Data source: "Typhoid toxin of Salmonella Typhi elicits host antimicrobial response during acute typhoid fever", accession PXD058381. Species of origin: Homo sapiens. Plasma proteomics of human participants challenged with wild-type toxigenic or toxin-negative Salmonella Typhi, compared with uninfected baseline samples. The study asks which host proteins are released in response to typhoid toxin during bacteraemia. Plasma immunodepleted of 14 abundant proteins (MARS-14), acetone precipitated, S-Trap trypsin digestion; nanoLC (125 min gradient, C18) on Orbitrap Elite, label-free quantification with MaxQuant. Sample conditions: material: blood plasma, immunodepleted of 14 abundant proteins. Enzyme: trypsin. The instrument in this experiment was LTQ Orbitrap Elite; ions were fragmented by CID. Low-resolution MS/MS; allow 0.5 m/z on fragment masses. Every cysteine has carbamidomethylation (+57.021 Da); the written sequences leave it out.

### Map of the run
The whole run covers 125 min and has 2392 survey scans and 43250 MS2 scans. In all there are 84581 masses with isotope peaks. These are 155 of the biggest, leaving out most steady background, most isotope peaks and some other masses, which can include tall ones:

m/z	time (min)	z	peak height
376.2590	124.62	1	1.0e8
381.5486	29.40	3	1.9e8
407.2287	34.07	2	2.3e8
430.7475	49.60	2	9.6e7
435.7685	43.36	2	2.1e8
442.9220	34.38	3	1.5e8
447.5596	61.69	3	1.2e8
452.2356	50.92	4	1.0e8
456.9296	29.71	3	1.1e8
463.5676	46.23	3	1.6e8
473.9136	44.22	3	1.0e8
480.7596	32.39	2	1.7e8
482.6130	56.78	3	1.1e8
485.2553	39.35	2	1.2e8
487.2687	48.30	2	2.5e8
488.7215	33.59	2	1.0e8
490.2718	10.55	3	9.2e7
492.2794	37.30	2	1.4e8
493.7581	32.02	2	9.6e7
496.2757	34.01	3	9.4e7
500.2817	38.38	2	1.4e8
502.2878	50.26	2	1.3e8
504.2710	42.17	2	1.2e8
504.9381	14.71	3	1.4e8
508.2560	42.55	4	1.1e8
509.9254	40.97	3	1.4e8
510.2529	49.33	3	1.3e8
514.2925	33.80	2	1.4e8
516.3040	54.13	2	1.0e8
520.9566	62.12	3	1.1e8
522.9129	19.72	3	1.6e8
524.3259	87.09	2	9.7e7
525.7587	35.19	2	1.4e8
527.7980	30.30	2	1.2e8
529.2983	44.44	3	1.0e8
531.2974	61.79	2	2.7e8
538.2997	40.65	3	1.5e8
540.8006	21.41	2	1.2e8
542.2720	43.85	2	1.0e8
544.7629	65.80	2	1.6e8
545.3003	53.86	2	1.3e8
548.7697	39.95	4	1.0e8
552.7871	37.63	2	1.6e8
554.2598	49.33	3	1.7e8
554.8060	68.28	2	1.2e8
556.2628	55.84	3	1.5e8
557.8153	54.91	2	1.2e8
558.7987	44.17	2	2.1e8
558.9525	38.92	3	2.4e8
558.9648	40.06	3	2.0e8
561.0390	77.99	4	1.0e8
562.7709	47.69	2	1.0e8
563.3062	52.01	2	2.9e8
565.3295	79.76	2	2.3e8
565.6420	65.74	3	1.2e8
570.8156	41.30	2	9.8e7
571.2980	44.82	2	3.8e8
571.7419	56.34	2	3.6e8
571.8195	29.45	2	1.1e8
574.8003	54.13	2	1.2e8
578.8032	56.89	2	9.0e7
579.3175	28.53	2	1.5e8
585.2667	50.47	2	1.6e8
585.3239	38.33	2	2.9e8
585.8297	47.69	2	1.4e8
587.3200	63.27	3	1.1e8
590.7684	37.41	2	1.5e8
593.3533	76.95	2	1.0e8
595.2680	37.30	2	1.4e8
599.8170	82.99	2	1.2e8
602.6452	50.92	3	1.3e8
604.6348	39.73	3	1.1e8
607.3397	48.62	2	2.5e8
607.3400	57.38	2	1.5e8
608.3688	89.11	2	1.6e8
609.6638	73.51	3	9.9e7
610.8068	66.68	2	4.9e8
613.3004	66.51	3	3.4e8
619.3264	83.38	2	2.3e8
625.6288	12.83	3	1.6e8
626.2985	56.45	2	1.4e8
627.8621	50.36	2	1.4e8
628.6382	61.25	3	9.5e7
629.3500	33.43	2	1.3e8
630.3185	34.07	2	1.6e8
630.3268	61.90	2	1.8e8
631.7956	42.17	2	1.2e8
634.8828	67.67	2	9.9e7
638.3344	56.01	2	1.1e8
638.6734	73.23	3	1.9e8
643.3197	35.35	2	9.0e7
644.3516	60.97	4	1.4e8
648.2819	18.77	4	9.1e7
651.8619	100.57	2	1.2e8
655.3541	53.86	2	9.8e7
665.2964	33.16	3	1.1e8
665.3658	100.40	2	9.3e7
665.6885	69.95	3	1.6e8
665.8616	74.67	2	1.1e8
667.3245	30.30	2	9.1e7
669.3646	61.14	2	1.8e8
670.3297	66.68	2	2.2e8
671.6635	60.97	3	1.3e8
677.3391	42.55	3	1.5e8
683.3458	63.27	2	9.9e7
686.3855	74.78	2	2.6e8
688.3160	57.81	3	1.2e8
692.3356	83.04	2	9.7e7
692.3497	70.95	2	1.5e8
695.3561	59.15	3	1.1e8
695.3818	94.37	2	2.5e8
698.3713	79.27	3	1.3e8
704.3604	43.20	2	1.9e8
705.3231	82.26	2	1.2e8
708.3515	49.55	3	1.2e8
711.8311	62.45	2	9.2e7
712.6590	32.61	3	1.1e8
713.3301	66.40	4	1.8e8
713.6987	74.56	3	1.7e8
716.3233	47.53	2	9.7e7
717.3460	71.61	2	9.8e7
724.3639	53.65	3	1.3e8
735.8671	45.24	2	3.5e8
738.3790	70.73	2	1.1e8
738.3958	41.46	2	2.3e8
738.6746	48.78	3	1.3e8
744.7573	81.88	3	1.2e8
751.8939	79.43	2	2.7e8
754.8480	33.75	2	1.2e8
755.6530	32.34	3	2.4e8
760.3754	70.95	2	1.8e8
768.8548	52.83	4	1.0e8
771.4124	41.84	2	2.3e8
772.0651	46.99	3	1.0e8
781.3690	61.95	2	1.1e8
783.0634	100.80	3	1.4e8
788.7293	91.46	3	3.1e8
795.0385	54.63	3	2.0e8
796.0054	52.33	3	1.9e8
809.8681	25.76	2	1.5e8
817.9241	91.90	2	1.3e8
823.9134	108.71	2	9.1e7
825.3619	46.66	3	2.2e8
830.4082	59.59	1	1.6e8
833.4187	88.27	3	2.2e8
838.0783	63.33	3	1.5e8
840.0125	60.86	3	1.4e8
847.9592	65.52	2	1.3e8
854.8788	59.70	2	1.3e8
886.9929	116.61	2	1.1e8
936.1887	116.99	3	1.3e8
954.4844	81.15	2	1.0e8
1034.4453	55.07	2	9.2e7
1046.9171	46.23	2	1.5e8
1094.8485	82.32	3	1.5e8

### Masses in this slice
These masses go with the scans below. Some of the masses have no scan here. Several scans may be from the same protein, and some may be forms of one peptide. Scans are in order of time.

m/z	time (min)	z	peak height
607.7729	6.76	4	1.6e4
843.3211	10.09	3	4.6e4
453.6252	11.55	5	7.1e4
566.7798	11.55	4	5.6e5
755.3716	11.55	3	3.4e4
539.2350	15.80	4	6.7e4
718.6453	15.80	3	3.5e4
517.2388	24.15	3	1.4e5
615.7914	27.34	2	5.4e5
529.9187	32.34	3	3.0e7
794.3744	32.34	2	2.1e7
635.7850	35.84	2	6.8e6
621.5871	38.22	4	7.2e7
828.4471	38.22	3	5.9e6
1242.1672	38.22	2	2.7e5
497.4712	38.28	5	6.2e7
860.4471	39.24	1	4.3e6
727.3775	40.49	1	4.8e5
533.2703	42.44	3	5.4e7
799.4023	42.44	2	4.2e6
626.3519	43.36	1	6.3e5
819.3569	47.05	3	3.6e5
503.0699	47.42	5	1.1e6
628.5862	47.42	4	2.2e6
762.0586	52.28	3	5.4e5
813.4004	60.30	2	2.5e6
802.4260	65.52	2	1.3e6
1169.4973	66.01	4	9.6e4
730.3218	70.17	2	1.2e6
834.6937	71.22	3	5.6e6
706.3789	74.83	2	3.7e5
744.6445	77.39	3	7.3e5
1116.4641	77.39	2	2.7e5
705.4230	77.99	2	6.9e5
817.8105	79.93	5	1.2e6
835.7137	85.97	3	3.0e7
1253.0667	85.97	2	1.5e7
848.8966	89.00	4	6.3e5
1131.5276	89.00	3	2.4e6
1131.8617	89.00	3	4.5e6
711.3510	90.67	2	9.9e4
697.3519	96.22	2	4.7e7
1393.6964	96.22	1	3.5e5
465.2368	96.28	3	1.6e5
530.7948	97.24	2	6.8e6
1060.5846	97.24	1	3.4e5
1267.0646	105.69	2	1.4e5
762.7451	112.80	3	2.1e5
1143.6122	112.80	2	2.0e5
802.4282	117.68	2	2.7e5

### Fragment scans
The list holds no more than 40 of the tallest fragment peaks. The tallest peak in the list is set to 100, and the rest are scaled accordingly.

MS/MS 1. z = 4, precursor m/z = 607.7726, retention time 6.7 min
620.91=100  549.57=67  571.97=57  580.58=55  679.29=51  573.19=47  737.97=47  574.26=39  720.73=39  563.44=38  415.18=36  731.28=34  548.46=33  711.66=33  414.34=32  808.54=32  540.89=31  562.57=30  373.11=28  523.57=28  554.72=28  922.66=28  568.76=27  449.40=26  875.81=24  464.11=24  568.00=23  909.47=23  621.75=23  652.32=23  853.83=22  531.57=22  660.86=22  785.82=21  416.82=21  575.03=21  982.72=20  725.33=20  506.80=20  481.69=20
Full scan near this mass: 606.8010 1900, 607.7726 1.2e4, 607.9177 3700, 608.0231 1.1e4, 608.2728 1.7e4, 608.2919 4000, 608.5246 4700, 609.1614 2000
First choice: M(+15.99)ATHQKDCSLPYATESKECR (90%)
Peak annotations: 620.91 is y10++; 679.29 is y5+; 720.73 is y12++; 414.34 is y10+++; 808.54 is y6+; 922.66 is y15++; 875.81 is b15++; 464.11 is y3+; 909.47 is y7+

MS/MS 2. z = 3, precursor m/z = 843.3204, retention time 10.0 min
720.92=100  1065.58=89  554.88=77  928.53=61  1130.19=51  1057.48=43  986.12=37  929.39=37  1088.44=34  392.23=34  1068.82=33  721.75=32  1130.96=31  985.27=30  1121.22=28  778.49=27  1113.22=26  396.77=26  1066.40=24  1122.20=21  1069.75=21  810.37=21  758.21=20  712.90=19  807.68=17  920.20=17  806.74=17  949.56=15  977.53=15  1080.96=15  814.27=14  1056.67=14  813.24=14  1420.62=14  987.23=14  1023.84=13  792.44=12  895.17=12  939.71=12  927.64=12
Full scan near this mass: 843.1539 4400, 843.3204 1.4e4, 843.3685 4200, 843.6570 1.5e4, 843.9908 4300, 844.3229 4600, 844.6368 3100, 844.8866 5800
First choice: (+27.99)-KLECNGENDCGDNSDERDCGR (35%)
Peak annotations: 720.92 is y12++; 1065.58 is y18++; 554.88 is y9++; 928.53 is y16++; 1130.19 is y19++; 1088.44 is b9+; 392.23 is y3+; 1068.82 is b18++; 985.27 is y17++; 778.49 is y13++; 396.77 is y6++; 1420.62 is b12+; 792.44 is y6+

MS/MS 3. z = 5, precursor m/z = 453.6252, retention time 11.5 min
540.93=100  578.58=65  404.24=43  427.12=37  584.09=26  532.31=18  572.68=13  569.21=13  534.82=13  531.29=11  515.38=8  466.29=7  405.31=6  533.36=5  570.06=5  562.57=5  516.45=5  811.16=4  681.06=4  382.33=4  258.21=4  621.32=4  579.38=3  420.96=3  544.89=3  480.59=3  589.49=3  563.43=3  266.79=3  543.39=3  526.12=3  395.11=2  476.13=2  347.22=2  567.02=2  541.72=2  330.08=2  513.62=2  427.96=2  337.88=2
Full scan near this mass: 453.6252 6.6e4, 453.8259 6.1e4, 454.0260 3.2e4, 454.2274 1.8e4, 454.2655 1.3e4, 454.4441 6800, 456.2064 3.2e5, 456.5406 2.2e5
First choice: CTTNKLSEKHEGSFIQGAEK (90%)
Peak annotations: 540.93 is b14+++; 578.58 is b15+++; 404.24 is y4+; 532.31 is y5+; 515.38 is y5-NH3+; 405.31 is y4+ M+1; 347.22 is y3+

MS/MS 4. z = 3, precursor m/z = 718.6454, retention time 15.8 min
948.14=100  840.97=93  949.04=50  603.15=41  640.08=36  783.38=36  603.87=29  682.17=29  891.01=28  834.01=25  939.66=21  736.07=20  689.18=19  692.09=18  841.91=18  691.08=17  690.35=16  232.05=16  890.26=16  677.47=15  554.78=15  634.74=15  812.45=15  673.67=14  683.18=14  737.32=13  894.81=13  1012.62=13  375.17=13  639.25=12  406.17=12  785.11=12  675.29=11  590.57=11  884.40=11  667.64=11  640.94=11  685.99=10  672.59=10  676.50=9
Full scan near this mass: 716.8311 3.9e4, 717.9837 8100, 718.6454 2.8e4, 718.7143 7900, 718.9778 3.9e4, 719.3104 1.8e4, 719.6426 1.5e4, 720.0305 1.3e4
First choice: CVDVDECAPPAEPCGKGHR (90%)
Peak annotations: 948.14 is y17++; 840.97 is y15++; 603.15 is y11++; 783.38 is y14++; 232.05 is a2+; 890.26 is y16++; 554.78 is y10++; 375.17 is b3+; 639.25 is y12++; 406.17 is y7++; 884.40 is b16-H2O++; 672.59 is b12++

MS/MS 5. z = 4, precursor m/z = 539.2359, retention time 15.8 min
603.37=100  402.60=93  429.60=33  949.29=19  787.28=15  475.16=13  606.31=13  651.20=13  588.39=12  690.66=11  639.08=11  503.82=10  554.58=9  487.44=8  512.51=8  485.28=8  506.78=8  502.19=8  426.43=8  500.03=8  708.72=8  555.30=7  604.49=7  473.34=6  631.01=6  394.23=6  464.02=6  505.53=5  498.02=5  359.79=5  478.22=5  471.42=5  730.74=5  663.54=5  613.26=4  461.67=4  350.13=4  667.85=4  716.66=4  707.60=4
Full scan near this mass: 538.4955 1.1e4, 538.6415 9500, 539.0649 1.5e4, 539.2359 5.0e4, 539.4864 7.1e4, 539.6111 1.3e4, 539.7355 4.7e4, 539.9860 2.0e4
First choice: CVDVDECAPPAEPCGKGHR (60%)
Peak annotations: 603.37 is y11++; 402.60 is y11+++; 949.29 is b8+; 639.08 is y12++; 554.58 is y10++ or y5+

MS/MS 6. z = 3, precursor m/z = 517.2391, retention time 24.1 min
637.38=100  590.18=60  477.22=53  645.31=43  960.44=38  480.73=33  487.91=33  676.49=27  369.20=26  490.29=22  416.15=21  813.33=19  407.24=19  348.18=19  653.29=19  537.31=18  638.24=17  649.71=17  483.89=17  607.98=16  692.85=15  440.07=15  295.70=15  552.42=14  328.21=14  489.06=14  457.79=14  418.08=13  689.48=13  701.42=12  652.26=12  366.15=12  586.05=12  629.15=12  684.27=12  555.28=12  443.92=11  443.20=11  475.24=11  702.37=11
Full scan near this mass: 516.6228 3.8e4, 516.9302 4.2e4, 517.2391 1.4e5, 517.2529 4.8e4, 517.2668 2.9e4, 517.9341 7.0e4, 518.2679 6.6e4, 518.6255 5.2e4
First choice: VN(-17.03)KDDEEFIESNK (70%)
Peak annotations: 590.18 is y5+; 477.22 is y4+; 645.31 is b11++; 960.44 is b8+; 480.73 is b8++; 369.20 is y6++; 813.33 is b7+; 407.24 is b7++; 348.18 is y3+; 537.31 is b9++ or b5-H2O+; 440.07 is b4+; 295.70 is y5++; 684.27 is b6+; 555.28 is b5+

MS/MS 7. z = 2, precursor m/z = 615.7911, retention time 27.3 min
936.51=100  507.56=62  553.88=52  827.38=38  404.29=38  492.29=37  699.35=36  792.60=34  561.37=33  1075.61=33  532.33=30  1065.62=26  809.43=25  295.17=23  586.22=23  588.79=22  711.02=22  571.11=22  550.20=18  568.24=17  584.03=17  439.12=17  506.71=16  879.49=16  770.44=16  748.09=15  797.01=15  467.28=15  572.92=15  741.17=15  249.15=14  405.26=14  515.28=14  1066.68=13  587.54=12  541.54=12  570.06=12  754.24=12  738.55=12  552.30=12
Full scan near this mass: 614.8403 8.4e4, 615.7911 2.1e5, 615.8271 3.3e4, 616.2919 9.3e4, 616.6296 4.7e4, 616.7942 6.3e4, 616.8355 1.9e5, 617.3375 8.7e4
First choice: (+27.99)-HEGSFIQGAEK (90%)
Peak annotations: 936.51 is y9+; 827.38 is b7+; 404.29 is y4+; 699.35 is b6+; 792.60 is y7+; 532.33 is y5+; 1065.62 is y10+; 809.43 is b7-H2O+; 295.17 is b2+; 586.22 is b5+; 568.24 is b5-H2O+; 439.12 is b4+; 879.49 is y8+; 405.26 is y4+ M+1; 515.28 is y5-NH3+; 1066.68 is y10+ M+1

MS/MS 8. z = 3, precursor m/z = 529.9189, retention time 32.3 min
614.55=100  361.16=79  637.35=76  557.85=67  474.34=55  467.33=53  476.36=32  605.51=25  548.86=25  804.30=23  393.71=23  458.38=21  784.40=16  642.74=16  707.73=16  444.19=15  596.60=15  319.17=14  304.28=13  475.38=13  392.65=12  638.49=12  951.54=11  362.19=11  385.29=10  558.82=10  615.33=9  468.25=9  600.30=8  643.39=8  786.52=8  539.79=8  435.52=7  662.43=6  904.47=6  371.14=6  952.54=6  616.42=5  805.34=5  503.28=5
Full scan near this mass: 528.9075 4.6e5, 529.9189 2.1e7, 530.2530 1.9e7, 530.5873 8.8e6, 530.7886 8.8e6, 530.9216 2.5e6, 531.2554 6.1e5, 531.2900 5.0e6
First choice: RQSEDSTFYLGER (99%)
Peak annotations: 614.55 is b10++; 361.16 is y3+; 637.35 is y5+; 557.85 is b9++; 474.34 is y4+; 467.33 is b8-H2O++; 476.36 is b8++; 605.51 is b10-H2O++; 548.86 is b9-H2O++; 804.30 is b7+; 393.71 is b7-H2O++; 784.40 is y6+; 642.74 is b11++; 319.17 is y5++; 304.28 is y2+; 475.38 is y4+ M+1; 392.65 is y6++; 638.49 is y5+ M+1; 951.54 is b8+; 362.19 is y3+ M+1; 952.54 is b8+ M+1; 805.34 is b7+ M+1

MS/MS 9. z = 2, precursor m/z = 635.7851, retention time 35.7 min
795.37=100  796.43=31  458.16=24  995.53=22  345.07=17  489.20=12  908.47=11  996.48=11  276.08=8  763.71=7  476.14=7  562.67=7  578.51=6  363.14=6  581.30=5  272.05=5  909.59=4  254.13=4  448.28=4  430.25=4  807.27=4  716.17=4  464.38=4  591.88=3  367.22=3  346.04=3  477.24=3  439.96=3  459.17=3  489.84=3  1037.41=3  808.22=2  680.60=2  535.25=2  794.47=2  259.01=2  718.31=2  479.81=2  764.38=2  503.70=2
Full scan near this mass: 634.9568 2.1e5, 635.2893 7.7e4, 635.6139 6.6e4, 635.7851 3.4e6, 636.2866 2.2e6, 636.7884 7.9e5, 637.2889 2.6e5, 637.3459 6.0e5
First choice: DCSLPYATESK (99%)
Peak annotations: 795.37 is y7+; 796.43 is y7+ M+1; 458.16 is b4-H2O+; 995.53 is y9+; 345.07 is b3-H2O+; 489.20 is y9-H2O++; 908.47 is y8+; 996.48 is y9+ M+1; 276.08 is b2+; 476.14 is b4+; 909.59 is y8+ M+1; 448.28 is a4+; 807.27 is b7+; 464.38 is y4+; 477.24 is b4+ M+1; 1037.41 is b9+; 808.22 is b7+ M+1; 535.25 is y5+; 718.31 is b6-H2O+

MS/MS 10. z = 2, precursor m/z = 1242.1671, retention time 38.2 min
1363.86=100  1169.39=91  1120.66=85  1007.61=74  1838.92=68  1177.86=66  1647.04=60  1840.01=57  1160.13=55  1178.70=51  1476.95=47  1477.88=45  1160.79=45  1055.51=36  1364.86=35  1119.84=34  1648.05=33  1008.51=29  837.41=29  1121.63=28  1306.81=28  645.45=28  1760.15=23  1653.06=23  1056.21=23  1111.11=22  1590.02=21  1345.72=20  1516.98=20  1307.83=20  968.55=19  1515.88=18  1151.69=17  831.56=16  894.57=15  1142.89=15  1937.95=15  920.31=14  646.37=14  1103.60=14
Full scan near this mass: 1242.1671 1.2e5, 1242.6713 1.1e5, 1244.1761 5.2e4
First choice: KAEEEHLGILGPQLHADVGDKVK (99%)
Peak annotations: 1363.86 is y13+; 1169.39 is b22++ or y22-H2O++; 1120.66 is b10+; 1007.61 is b9+; 1838.92 is b17+; 1177.86 is b11+; 1647.04 is y16+; 1840.01 is b17+ M+1; 1178.70 is b11+ M+1; 1476.95 is y14+; 1477.88 is y14+ M+1; 1364.86 is y13+ M+1; 1119.84 is b21++; 1648.05 is y16+ M+1; 1008.51 is b9+ M+1; 837.41 is b7+; 1121.63 is b10+ M+1; 1306.81 is y12+; 645.45 is y6+; 1760.15 is y17+; 1653.06 is b15+; 1590.02 is y15+; 1516.98 is b14+ M+1; 1307.83 is y12+ M+1; 968.55 is y9+; 1515.88 is b14+; 831.56 is y8+; 894.57 is b8+; 1142.89 is y21++; 920.31 is b17++; 646.37 is y6+ M+1; 1103.60 is b10-NH3+

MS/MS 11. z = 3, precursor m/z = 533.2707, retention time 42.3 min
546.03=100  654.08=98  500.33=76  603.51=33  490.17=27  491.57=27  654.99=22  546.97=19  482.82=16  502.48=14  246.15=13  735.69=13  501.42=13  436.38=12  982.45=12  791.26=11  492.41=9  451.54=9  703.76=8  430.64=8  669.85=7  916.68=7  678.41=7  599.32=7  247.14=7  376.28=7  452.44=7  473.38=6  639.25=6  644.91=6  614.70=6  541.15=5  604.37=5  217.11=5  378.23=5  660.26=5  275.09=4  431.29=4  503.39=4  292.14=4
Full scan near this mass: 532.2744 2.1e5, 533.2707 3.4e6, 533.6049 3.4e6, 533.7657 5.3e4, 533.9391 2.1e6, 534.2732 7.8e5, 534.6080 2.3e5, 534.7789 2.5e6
First choice: QYTDSTFRVPVER (99%)
Peak annotations: 546.03 is y9++; 654.08 is y11++; 500.33 is y4+; 603.51 is y10++; 490.17 is b4-H2O+; 491.57 is b8-H2O++ or b8-NH3++; 502.48 is y8++; 735.69 is y12++; 501.42 is y4+ M+1; 436.38 is y11+++; 982.45 is b8-NH3+; 451.54 is y7++; 703.76 is b12-H2O++ or b12-NH3++; 599.32 is y5+; 376.28 is b3-NH3+; 644.91 is y11-H2O++; 378.23 is y6++; 275.09 is b2-NH3+; 292.14 is b2+

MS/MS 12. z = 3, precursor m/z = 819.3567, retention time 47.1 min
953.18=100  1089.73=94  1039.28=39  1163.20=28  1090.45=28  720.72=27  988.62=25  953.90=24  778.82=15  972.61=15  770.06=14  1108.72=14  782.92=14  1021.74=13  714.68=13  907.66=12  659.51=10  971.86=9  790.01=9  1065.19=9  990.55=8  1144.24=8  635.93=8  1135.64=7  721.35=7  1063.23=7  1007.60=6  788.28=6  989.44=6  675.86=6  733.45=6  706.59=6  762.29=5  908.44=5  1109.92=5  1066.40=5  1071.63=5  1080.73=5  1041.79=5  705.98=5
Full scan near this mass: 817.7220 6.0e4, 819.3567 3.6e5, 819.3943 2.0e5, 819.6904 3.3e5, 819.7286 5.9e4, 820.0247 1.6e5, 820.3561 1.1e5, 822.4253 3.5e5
First choice: no reliable match

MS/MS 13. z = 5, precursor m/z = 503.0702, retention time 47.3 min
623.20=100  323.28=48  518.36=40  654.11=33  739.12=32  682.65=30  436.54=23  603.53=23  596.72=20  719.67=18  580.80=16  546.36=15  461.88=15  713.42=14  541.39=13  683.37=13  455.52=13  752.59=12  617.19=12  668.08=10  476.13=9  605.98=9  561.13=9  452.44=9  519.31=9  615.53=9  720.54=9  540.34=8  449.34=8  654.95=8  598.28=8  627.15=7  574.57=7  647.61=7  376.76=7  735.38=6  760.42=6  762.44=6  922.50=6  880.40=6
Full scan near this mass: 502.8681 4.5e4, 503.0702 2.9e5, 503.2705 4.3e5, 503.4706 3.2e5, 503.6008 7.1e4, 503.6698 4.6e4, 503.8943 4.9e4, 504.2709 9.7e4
First choice: (+27.99)-KAEEEHLGILGPQLHADVGDKVK (85%)
Peak annotations: 623.20 is b17+++; 323.28 is y6++; 518.36 is b9++; 654.11 is y12++; 739.12 is y14++; 682.65 is y13++; 436.54 is y12+++; 603.53 is b11++; 546.36 is y5+; 461.88 is b8++; 541.39 is y10++; 455.52 is y13+++; 561.13 is b15+++; 598.28 is b5-NH3+; 376.76 is b6++; 735.38 is b6-NH3+; 760.42 is y7+; 762.44 is y21+++; 922.50 is b8+; 880.40 is y17++

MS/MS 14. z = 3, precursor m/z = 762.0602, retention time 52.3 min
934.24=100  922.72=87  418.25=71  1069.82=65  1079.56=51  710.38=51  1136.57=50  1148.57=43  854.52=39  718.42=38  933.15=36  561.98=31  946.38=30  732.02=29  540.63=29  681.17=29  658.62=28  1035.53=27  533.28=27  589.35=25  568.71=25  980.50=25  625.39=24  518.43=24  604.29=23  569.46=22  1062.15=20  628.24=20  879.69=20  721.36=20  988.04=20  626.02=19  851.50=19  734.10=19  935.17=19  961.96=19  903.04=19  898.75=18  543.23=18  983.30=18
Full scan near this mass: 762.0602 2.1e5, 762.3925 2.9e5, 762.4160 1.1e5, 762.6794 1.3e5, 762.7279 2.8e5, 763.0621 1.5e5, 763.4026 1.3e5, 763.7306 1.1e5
Compared with scan 13, this peptide measures about 227.16 Da lighter. Shared peaks include scan 13's b9++. Moved by the same mass, divided by the ion's charge: that scan's y7+ to 533.28 (y5+ here), y12++ to 540.63 (y10++ here), y13++ to 568.71 (y11++ here), y14++ to 625.39 (y12++ here).
First choice: (+27.99)-KAEEEHLGILGPQLHADVGDK (65%); alternatively K(+27.99)AEEEHLGILGPQLHADVGDK (5%)
These differ only in where the modification sits.
Peak annotations (first sequence): 934.24 is b17++; 418.25 is y4+; 1069.82 is b20++; 1079.56 is y10+; 710.38 is y14++ or y20+++; 1136.57 is y11+; 1148.57 is b10+; 854.52 is y8+; 540.63 is y10++; 1035.53 is b9+; 533.28 is y5+; 568.71 is y11++; 625.39 is y12++; 518.43 is b9++; 604.29 is y6+

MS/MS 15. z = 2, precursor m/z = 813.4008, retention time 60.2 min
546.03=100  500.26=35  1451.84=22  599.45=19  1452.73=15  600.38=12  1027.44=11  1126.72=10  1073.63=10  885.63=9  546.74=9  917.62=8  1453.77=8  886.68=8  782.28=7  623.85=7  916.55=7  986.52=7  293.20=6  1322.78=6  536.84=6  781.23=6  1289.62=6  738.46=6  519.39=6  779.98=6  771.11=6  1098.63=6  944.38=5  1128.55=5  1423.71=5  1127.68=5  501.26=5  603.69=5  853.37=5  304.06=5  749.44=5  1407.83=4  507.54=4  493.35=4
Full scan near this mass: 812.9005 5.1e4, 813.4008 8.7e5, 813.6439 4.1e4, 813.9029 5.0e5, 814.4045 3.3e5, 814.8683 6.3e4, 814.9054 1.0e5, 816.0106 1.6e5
Compared with scan 11, this peptide measures about 28.00 Da heavier. Recurring here: scan 11's y4+, y5+ and y9++.
First choice: (+27.99)-QYTDSTFRVPVER (85%)
Peak annotations: 546.03 is y9++; 500.26 is y4+; 1451.84 is b12+; 599.45 is y5+; 1452.73 is b12+ M+1; 1027.44 is b8+; 1126.72 is b9+; 1073.63 is y9-NH3+; 885.63 is y7-NH3+; 986.52 is y8-NH3+; 1322.78 is b11+; 1289.62 is y11-NH3+; 738.46 is y6-NH3+; 519.39 is b4-NH3+; 1098.63 is a9+; 1423.71 is a12+; 1127.68 is b9+ M+1; 501.26 is y4+ M+1; 853.37 is b7-H2O+

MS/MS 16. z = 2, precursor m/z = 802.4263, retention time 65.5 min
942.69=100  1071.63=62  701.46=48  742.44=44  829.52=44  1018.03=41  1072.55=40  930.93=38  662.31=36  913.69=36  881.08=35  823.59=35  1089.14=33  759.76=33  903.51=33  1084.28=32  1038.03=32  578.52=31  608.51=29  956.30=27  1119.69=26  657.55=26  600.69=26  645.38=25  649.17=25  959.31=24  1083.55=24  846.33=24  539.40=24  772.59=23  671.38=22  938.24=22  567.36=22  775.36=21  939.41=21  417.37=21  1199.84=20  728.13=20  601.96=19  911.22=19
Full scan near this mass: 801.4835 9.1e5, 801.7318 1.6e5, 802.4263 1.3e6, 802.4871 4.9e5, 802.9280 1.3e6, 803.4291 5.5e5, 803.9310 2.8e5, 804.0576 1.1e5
First choice: (+27.99)-YVNKEIQNAVNGVK (75%)
Peak annotations: 942.69 is y9+; 1071.63 is y10+; 701.46 is y7+; 829.52 is y8+; 1072.55 is y10+ M+1; 662.31 is b5+; 903.51 is b7+; 657.55 is y12++; 600.69 is y11++; 645.38 is b5-NH3+; 775.36 is b6+; 417.37 is y4+; 1199.84 is y11+

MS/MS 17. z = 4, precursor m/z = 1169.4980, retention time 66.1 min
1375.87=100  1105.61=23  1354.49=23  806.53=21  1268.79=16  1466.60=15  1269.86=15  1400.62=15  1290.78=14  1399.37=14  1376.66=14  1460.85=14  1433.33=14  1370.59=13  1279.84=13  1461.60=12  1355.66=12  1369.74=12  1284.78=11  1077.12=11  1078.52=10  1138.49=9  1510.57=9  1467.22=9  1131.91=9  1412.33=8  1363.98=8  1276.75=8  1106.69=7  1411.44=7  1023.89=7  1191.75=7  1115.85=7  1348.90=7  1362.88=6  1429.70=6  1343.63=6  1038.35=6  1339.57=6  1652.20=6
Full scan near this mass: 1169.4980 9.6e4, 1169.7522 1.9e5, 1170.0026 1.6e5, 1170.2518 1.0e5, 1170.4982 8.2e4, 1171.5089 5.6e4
First choice: MFTTAPDQVDKEDEDFQESNKM(+15.99)HSMNGFMYGNQPGLTMCK (35%); alternatively MFTTAPDQVDKEDEDFQESNKMHSM(+15.99)NGFMYGNQPGLTMCK (25%); alternatively M(+15.99)FTTAPDQVDKEDEDFQESNKMHSMNGFMYGNQPGLTMCK (15%); alternatively MFTTAPDQVDKEDEDFQESNKMHSMNGFM(+15.99)YGNQPGLTMCK (10%)
These differ only in where the modification sits.
Peak annotations (first sequence): 1105.61 is y10+; 806.53 is y7+; 1268.79 is y11+; 1466.60 is y38+++; 1269.86 is y11+ M+1; 1290.78 is b33+++; 1370.59 is b23++; 1078.52 is a10+; 1510.57 is b39+++; 1023.89 is y26+++; 1339.57 is y23++

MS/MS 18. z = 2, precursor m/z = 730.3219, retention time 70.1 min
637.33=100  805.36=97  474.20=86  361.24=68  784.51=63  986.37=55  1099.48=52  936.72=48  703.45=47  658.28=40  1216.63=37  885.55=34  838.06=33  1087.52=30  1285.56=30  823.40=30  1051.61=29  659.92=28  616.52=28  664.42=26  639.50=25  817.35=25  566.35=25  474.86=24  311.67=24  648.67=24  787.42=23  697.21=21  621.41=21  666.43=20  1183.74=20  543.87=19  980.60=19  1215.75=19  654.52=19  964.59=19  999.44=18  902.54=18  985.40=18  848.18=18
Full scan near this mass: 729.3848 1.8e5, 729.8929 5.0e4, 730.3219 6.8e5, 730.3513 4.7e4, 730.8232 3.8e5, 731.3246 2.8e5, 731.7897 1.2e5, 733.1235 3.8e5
Against scan 8, this peptide measures about 128.11 Da lighter. Shared peaks include scan 8's y3+, y4+, y5+ and y6+. Moved by the same mass: that scan's b8+ to 823.40 (b7+ here).
First choice: (+27.99)-QSEDSTFYLGER (85%); alternatively QS(+27.99)EDSTFYLGER (5%)
These differ only in where the modification sits.
Peak annotations (first sequence): 637.33 is y5+; 805.36 is b7-H2O+; 474.20 is y4+; 361.24 is y3+; 784.51 is y6+; 986.37 is b8+; 1099.48 is b9+; 658.28 is b6-H2O+; 1216.63 is y10+; 885.55 is y7+; 1087.52 is y9+; 1285.56 is b11+; 823.40 is b7+

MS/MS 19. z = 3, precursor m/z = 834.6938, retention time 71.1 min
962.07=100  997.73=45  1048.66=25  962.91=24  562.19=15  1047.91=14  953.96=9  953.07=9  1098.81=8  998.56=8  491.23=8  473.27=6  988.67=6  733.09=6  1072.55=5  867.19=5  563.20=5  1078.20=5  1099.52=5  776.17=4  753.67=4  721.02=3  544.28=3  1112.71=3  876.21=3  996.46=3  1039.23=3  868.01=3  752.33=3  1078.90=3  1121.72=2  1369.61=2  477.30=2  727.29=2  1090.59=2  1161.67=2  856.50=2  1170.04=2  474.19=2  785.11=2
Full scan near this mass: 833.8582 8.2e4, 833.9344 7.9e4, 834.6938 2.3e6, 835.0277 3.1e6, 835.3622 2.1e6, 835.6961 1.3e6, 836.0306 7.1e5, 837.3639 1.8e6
First choice: (+27.99)-MFTTAPDQVDKEDEDFQESNK (70%); alternatively MFT(+27.99)TAPDQVDKEDEDFQESNK (10%)
These differ only in where the modification sits.
Peak annotations (first sequence): 962.07 is y16++; 997.73 is y17++; 562.19 is b5-H2O+; 1047.91 is y18++; 953.07 is y16-H2O++; 1098.81 is y19++; 491.23 is b4-H2O+; 563.20 is b5-H2O+ M+1; 1078.20 is b18++; 996.46 is y8+; 752.33 is y6+; 1121.72 is b19++; 477.30 is y4+

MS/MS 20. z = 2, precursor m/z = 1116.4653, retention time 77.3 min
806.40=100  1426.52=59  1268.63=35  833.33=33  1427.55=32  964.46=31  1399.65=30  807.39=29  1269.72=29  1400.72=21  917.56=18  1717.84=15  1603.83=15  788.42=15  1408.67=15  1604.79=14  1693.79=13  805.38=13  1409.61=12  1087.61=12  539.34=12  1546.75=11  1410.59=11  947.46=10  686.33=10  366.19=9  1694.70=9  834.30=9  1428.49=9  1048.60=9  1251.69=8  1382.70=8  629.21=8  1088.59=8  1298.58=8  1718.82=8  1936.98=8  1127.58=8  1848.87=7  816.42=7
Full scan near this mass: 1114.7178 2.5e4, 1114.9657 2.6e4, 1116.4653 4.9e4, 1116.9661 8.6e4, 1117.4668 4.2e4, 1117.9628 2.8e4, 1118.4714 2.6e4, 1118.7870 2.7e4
First choice: (+27.99)-MHSMNGFMYGNQPGLTMCK (85%)
Peak annotations: 806.40 is y7+; 1426.52 is b12+; 1268.63 is y11+; 833.33 is b7+; 1427.55 is b12+ M+1; 964.46 is b8+; 1399.65 is y12+; 807.39 is y7+ M+1; 1269.72 is y11+ M+1; 1400.72 is y12+ M+1; 917.56 is y8-NH3+; 1717.84 is y15+; 1603.83 is y14+; 788.42 is y7-H2O+; 1408.67 is b12-H2O+; 1604.79 is y14+ M+1; 1693.79 is b15+; 805.38 is a7+; 1087.61 is y10-H2O+; 539.34 is y4+; 1546.75 is y13+; 947.46 is b8-NH3+; 686.33 is b6+; 366.19 is b3-H2O+; 1694.70 is b15+ M+1; 834.30 is b7+ M+1; 1048.60 is y9+; 1251.69 is y11-NH3+; 1382.70 is y12-NH3+; 629.21 is b5+; 1298.58 is b11+; 1718.82 is y15+ M+1; 1127.58 is b9+; 1848.87 is y16+; 816.42 is b7-NH3+

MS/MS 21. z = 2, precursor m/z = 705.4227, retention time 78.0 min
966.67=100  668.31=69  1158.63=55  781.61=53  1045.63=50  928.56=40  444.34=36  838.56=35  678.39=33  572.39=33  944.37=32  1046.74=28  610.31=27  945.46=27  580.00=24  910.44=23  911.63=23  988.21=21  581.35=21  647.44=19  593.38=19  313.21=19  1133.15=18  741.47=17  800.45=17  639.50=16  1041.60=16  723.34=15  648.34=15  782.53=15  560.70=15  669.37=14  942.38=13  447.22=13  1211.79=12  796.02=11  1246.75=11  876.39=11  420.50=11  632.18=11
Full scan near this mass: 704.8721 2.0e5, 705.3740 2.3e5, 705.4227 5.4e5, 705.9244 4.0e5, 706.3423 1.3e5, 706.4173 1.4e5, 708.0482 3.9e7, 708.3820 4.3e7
First choice: VVGLIQDLKPNTI (98%)
Peak annotations: 966.67 is b9+; 1045.63 is b10-H2O+; 928.56 is y8+; 444.34 is y4+; 838.56 is b8+; 572.39 is y5+; 1046.74 is b10-H2O+ M+1; 610.31 is b6+; 593.38 is b6-NH3+; 800.45 is y7+; 1041.60 is y9+; 1211.79 is y11+

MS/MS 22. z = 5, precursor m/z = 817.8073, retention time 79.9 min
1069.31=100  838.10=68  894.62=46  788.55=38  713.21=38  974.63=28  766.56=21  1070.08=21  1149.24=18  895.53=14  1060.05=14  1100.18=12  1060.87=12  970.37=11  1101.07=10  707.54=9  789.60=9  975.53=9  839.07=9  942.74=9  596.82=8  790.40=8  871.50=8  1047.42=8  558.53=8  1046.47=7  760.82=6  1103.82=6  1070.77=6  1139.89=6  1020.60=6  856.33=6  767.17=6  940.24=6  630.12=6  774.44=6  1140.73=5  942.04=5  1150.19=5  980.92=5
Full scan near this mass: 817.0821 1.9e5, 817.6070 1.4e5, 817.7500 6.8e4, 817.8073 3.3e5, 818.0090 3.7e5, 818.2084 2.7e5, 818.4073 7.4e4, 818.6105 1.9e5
First choice: KAPDAGGCLHADPDLGVLCPTGCQLQEALLQQ(+0.98)ERPIR (10%); alternatively KAPDAGGCLHADPDLGVLCPTGCQLQEALLQ(+0.98)QERPIR (10%); alternatively KAPDAGGCLHADPDLGVLCPTGCQLQ(+0.98)EALLQQERPIR (10%); alternatively KAPDAGGCLHADPDLGVLCPTGCQ(+0.98)LQEALLQQERPIR (10%)
These differ only in where the modification sits.
Peak annotations (first sequence): 1069.31 is y18++; 838.10 is b17++; 894.62 is b18++; 788.55 is b16++ or b23+++; 974.63 is b19++; 596.82 is b18+++; 942.04 is y15++

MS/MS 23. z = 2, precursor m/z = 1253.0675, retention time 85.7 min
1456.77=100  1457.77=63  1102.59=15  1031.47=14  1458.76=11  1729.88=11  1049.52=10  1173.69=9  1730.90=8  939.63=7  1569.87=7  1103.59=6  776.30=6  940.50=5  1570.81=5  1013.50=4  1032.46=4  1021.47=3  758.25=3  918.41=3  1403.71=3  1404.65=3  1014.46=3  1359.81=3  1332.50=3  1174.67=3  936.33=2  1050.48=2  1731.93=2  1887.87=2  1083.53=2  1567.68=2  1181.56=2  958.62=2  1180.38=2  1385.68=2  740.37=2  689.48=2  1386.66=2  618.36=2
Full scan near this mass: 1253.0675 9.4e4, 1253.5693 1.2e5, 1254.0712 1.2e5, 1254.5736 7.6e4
First choice: SGAGTEDSACIPWAYYSTVDQVK (90%)
Peak annotations: 1456.77 is y12+; 1457.77 is y12+ M+1; 1102.59 is y9+; 1031.47 is b11-H2O+; 1729.88 is y14+ or b16+; 1049.52 is b11+; 1173.69 is y10+; 939.63 is y8+; 1569.87 is y13+; 1103.59 is y9+ M+1; 940.50 is y8+ M+1; 1570.81 is y13+ M+1; 1032.46 is b11-H2O+ M+1; 1021.47 is a11+; 758.25 is b9-H2O+; 918.41 is b10-H2O+; 1403.71 is b14+; 1404.65 is b14+ M+1; 1359.81 is y11+; 1332.50 is b13+; 1174.67 is y10+ M+1; 936.33 is b10+; 1050.48 is b11+ M+1; 1887.87 is y16+; 1385.68 is b14-H2O+; 689.48 is y6+; 618.36 is b7+

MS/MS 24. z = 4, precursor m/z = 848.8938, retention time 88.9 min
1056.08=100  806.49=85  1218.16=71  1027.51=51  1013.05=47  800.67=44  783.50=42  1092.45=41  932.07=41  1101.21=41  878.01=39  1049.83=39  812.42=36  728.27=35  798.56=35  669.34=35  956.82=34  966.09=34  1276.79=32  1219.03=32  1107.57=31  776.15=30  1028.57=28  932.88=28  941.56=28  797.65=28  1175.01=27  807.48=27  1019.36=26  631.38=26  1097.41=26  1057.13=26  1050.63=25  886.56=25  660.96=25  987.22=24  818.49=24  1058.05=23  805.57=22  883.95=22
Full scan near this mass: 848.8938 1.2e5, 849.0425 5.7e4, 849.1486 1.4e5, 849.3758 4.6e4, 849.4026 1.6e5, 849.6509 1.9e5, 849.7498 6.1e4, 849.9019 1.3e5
First choice: DLTSLGHNENQQGSFSSQGGSSFSVPIFYSSK (90%)
Peak annotations: 1027.51 is y9+; 1092.45 is y21++; 669.34 is b12++; 956.82 is y18++; 966.09 is b18++; 1276.79 is b25++; 631.38 is y5+

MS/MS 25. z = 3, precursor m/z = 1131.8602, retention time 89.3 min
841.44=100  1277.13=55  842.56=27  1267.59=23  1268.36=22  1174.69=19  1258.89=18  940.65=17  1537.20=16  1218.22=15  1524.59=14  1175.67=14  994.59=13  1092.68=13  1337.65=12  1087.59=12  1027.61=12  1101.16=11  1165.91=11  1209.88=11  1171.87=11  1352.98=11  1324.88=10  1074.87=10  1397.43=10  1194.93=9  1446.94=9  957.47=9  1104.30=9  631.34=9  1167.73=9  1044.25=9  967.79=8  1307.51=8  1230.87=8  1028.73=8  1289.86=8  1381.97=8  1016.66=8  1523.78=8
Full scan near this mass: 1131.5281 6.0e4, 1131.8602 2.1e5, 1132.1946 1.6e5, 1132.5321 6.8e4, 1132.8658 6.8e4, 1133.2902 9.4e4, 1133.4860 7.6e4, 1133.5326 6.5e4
First choice: DLTSLGHNENQQGSFSSQGGSSFSVPIFYSSK via the M+1 peak (35%); alternatively DLTSLGHNENQQGSFSSQ(+0.98)GGSSFSVPIFYSSK (15%); alternatively DLTSLGHNEN(+0.98)QQGSFSSQGGSSFSVPIFYSSK (15%); alternatively DLTSLGHN(+0.98)ENQQGSFSSQGGSSFSVPIFYSSK (10%)
Peak annotations (first sequence): 841.44 is y7+; 842.56 is y7+ M+1; 1267.59 is b25-H2O++; 1174.69 is y10+; 940.65 is y8+; 1218.22 is b24-H2O++; 1175.67 is y10+ M+1; 994.59 is b19++; 1092.68 is y21++; 1337.65 is b12+; 1027.61 is y9+; 1101.16 is b22-H2O++; 631.34 is y5+; 1381.97 is b27++

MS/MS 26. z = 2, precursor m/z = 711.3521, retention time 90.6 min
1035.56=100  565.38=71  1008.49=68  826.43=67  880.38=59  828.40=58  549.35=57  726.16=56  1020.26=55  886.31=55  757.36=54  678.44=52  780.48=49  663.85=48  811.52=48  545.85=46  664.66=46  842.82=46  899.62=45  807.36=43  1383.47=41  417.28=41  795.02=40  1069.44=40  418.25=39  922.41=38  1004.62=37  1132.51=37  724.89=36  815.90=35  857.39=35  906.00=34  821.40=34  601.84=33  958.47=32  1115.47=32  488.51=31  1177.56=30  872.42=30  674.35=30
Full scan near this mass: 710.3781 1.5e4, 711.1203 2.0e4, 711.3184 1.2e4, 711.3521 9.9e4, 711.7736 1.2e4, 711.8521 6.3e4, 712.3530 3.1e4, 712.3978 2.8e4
First choice: (+27.99)-ASSIIDELFQDR (65%); alternatively ASS(+27.99)IIDELFQDR (10%); alternatively AS(+27.99)SIIDELFQDR (10%)
These differ only in where the modification sits.
Peak annotations (first sequence): 1035.56 is y8+; 565.38 is y4+; 678.44 is y5+; 807.36 is y6+; 418.25 is y3+; 922.41 is y7+; 1004.62 is b9+; 1132.51 is b10+; 857.39 is b8+

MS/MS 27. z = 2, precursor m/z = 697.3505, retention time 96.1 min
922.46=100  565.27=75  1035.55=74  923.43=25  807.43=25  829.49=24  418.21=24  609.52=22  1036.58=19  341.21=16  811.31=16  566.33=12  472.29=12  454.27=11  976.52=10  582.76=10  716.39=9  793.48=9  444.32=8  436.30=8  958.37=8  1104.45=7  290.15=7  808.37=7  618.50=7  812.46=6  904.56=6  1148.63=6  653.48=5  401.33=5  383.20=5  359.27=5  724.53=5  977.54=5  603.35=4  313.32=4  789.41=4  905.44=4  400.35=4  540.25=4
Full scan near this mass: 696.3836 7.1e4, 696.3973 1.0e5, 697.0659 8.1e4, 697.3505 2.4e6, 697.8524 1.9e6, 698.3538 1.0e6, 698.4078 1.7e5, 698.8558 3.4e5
First choice: ASSIIDELFQDR (99%)
Peak annotations: 922.46 is y7+; 565.27 is y4+; 1035.55 is y8+; 923.43 is y7+ M+1; 807.43 is y6+; 829.49 is b8+; 418.21 is y3+; 609.52 is y10-H2O++; 1036.58 is y8+ M+1; 341.21 is b4-H2O+; 566.33 is y4+ M+1; 472.29 is b5+; 454.27 is b5-H2O+; 976.52 is b9+; 716.39 is b7+; 444.32 is a5+; 958.37 is b9-H2O+; 1104.45 is b10+; 290.15 is y2+; 808.37 is y6+ M+1; 618.50 is y10++; 904.56 is y7-H2O+; 1148.63 is y9+; 401.33 is y3-NH3+; 359.27 is b4+; 977.54 is b9+ M+1; 789.41 is y6-H2O+; 400.35 is y3-H2O+

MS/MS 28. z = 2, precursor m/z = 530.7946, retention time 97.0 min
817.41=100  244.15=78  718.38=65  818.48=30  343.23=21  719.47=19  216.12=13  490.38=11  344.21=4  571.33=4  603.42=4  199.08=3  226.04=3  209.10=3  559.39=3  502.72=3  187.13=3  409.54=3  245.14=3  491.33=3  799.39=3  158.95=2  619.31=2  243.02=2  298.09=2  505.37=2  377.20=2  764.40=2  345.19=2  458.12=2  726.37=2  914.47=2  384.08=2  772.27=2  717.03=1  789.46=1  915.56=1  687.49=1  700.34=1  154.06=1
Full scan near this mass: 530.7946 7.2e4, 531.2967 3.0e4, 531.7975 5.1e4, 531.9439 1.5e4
First choice: GWVDLFVPK (99%)
Peak annotations: 817.41 is y7+ or b7+; 244.15 is y2+ or b2+; 718.38 is y6+ or b6+; 343.23 is b3+ or y3+; 216.12 is a2+; 490.38 is y4+; 571.33 is b5+; 603.42 is y5+; 226.04 is b2-H2O+; 491.33 is y4+ M+1; 799.39 is b7-H2O+; 914.47 is b8+

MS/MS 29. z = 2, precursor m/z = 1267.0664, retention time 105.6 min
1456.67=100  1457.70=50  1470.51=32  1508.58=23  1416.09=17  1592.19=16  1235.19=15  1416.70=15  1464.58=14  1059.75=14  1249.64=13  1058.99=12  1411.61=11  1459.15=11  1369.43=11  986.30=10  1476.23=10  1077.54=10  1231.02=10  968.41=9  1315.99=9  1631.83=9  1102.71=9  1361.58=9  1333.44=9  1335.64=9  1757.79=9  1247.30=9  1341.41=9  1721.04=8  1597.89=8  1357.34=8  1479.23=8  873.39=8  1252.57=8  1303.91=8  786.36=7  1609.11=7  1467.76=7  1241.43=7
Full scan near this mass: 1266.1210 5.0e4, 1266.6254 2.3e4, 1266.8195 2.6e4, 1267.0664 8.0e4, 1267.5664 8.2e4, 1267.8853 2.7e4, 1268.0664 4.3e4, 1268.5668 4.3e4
First choice: unassigned

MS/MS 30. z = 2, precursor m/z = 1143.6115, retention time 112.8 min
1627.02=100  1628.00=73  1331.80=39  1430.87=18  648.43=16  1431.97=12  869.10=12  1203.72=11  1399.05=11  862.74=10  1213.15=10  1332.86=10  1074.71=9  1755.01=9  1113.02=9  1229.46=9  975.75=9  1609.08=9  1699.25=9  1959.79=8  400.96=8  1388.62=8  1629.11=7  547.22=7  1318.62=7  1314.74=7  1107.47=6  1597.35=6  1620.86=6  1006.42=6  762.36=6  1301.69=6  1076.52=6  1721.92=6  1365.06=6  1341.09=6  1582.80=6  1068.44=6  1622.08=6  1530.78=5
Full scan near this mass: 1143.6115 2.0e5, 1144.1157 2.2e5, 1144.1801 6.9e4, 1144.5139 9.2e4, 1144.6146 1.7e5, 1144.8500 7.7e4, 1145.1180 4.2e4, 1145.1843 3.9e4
First choice: (+27.99)-TECIKPVVQEVLTITPFQR (85%)
Peak annotations: 1627.02 is y14+; 1628.00 is y14+ M+1; 1331.80 is y11+; 1430.87 is y12+; 648.43 is y5+; 1431.97 is y12+ M+1; 869.10 is y15-H2O++; 1203.72 is y10+; 862.74 is y7+; 1332.86 is y11+ M+1; 1074.71 is y9+; 1755.01 is y15+; 975.75 is y8+; 547.22 is y4+; 1314.74 is y11-NH3+; 1620.86 is b14-H2O+; 1721.92 is b15-H2O+

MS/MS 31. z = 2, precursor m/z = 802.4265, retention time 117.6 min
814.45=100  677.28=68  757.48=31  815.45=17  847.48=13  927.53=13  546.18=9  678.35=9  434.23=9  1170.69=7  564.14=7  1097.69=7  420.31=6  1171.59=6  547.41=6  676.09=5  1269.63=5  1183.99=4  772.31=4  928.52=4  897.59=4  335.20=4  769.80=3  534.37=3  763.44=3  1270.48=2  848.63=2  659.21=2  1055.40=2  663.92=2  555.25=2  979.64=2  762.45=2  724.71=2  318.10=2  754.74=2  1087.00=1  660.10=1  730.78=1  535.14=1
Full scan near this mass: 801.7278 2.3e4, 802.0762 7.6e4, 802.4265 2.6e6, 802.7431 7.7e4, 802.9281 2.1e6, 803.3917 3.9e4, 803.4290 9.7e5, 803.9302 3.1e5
First choice: (+27.99)-DLYSGLIGPLIVCR (90%)
Peak annotations: 814.45 is y7+; 677.28 is b6+; 757.48 is y6+; 815.45 is y7+ M+1; 847.48 is b8+; 927.53 is y8+; 546.18 is b5-H2O+; 678.35 is b6+ M+1; 434.23 is y3+; 1170.69 is b11+; 564.14 is b5+; 1097.69 is y10+; 420.31 is b3+; 1171.59 is b11+ M+1; 1269.63 is b12+; 772.31 is b7-H2O+; 928.52 is y8+ M+1; 335.20 is y2+; 1270.48 is b12+ M+1; 848.63 is b8+ M+1

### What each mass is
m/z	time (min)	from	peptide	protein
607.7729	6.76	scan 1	M(+15.99)ATHQKDCSLPYATESKECR	FBLN1
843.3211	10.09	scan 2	(+27.99)-KLECNGENDCGDNSDERDCGR (only a guess)	C6, if the peptide is right
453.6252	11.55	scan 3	CTTNKLSEKHEGSFIQGAEK	C6
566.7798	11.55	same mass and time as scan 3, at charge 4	CTTNKLSEKHEGSFIQGAEK	C6
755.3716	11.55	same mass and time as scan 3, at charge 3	CTTNKLSEKHEGSFIQGAEK	C6
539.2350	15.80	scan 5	CVDVDECAPPAEPCGKGHR (uncertain)	FBLN1, if the peptide is right
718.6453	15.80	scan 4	CVDVDECAPPAEPCGKGHR	FBLN1
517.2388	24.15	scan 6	VN(-17.03)KDDEEFIESNK (uncertain)	CP, if the peptide is right
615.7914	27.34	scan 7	(+27.99)-HEGSFIQGAEK	C6
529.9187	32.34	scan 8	RQSEDSTFYLGER	CP
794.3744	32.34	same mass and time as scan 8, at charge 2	RQSEDSTFYLGER	CP
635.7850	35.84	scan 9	DCSLPYATESK	FBLN1
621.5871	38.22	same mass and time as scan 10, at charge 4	KAEEEHLGILGPQLHADVGDKVK	CP
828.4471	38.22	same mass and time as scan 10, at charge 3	KAEEEHLGILGPQLHADVGDKVK	CP
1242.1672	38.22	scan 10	KAEEEHLGILGPQLHADVGDKVK	CP
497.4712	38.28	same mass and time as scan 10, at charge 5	KAEEEHLGILGPQLHADVGDKVK	CP
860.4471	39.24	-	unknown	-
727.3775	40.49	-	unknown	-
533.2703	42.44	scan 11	QYTDSTFRVPVER	CP
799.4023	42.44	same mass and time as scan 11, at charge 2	QYTDSTFRVPVER	CP
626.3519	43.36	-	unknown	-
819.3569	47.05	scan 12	unknown	-
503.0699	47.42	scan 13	(+27.99)-KAEEEHLGILGPQLHADVGDKVK	CP
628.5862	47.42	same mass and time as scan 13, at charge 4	(+27.99)-KAEEEHLGILGPQLHADVGDKVK	CP
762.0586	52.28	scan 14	(+27.99)-KAEEEHLGILGPQLHADVGDK (uncertain)	CP, if the peptide is right
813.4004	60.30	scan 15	(+27.99)-QYTDSTFRVPVER	CP
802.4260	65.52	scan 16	(+27.99)-YVNKEIQNAVNGVK (uncertain)	CLU, if the peptide is right
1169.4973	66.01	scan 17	MFTTAPDQVDKEDEDFQESNKM(+15.99)HSMNGFMYGNQPGLTMCK (site uncertain)	CP
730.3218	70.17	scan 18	(+27.99)-QSEDSTFYLGER (site uncertain)	CP
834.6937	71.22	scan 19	(+27.99)-MFTTAPDQVDKEDEDFQESNK (uncertain)	CP, if the peptide is right
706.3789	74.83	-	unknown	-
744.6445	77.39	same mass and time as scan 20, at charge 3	(+27.99)-MHSMNGFMYGNQPGLTMCK	CP
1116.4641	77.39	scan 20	(+27.99)-MHSMNGFMYGNQPGLTMCK	CP
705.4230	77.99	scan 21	VVGLIQDLKPNTI	SERPINA7
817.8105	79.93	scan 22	KAPDAGGCLHADPDLGVLCPTGCQLQEALLQQ(+0.98)ERPIR (only a guess)	FGB, if the peptide is right
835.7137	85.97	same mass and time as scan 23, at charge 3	SGAGTEDSACIPWAYYSTVDQVK	CP
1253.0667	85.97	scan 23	SGAGTEDSACIPWAYYSTVDQVK	CP
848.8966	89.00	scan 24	DLTSLGHNENQQGSFSSQGGSSFSVPIFYSSK	C6
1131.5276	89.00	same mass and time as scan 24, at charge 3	DLTSLGHNENQQGSFSSQGGSSFSVPIFYSSK	C6
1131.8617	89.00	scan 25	DLTSLGHNENQQGSFSSQGGSSFSVPIFYSSK via the M+1 peak (only a guess)	C6, if the peptide is right
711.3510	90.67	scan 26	(+27.99)-ASSIIDELFQDR (site uncertain)	CLU
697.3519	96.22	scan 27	ASSIIDELFQDR	CLU
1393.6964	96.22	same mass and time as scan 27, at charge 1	ASSIIDELFQDR	CLU
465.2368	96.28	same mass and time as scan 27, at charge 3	ASSIIDELFQDR	CLU
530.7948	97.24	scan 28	GWVDLFVPK	SERPINA7
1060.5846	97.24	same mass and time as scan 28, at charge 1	GWVDLFVPK	SERPINA7
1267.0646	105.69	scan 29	unknown	-
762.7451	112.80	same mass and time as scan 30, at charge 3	(+27.99)-TECIKPVVQEVLTITPFQR	C6
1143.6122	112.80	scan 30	(+27.99)-TECIKPVVQEVLTITPFQR	C6
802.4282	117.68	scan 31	(+27.99)-DLYSGLIGPLIVCR	CP

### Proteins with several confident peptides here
- Scans 1, 4 and 9: 3 peptides of Fibulin-1 (FBLN1, P23142). These scans cover residues 43-62 and 354-372 of its 703 residues. Scan 5 may belong here too.
- Scans 3, 7, 24 and 30: 4 peptides of Complement component C6 (C6, P13671). These scans cover residues 257-288, 420-439 and 702-720 of its 934 residues. Scans 2 and 25 may belong here too.
- Scans 8, 10, 11, 13, 15, 17, 18, 20, 23 and 31: 8 peptides of Ceruloplasmin (CP, P00450). These scans cover residues 599-638, 720-732, 786-821 and 865-901 of its 1065 residues. Scans 6, 14 and 19 may belong here too.
- Scans 21 and 28: 2 peptides of Thyroxine-binding globulin (SERPINA7, P05543). These scans cover residues 185-197 and 299-307 of its 415 residues.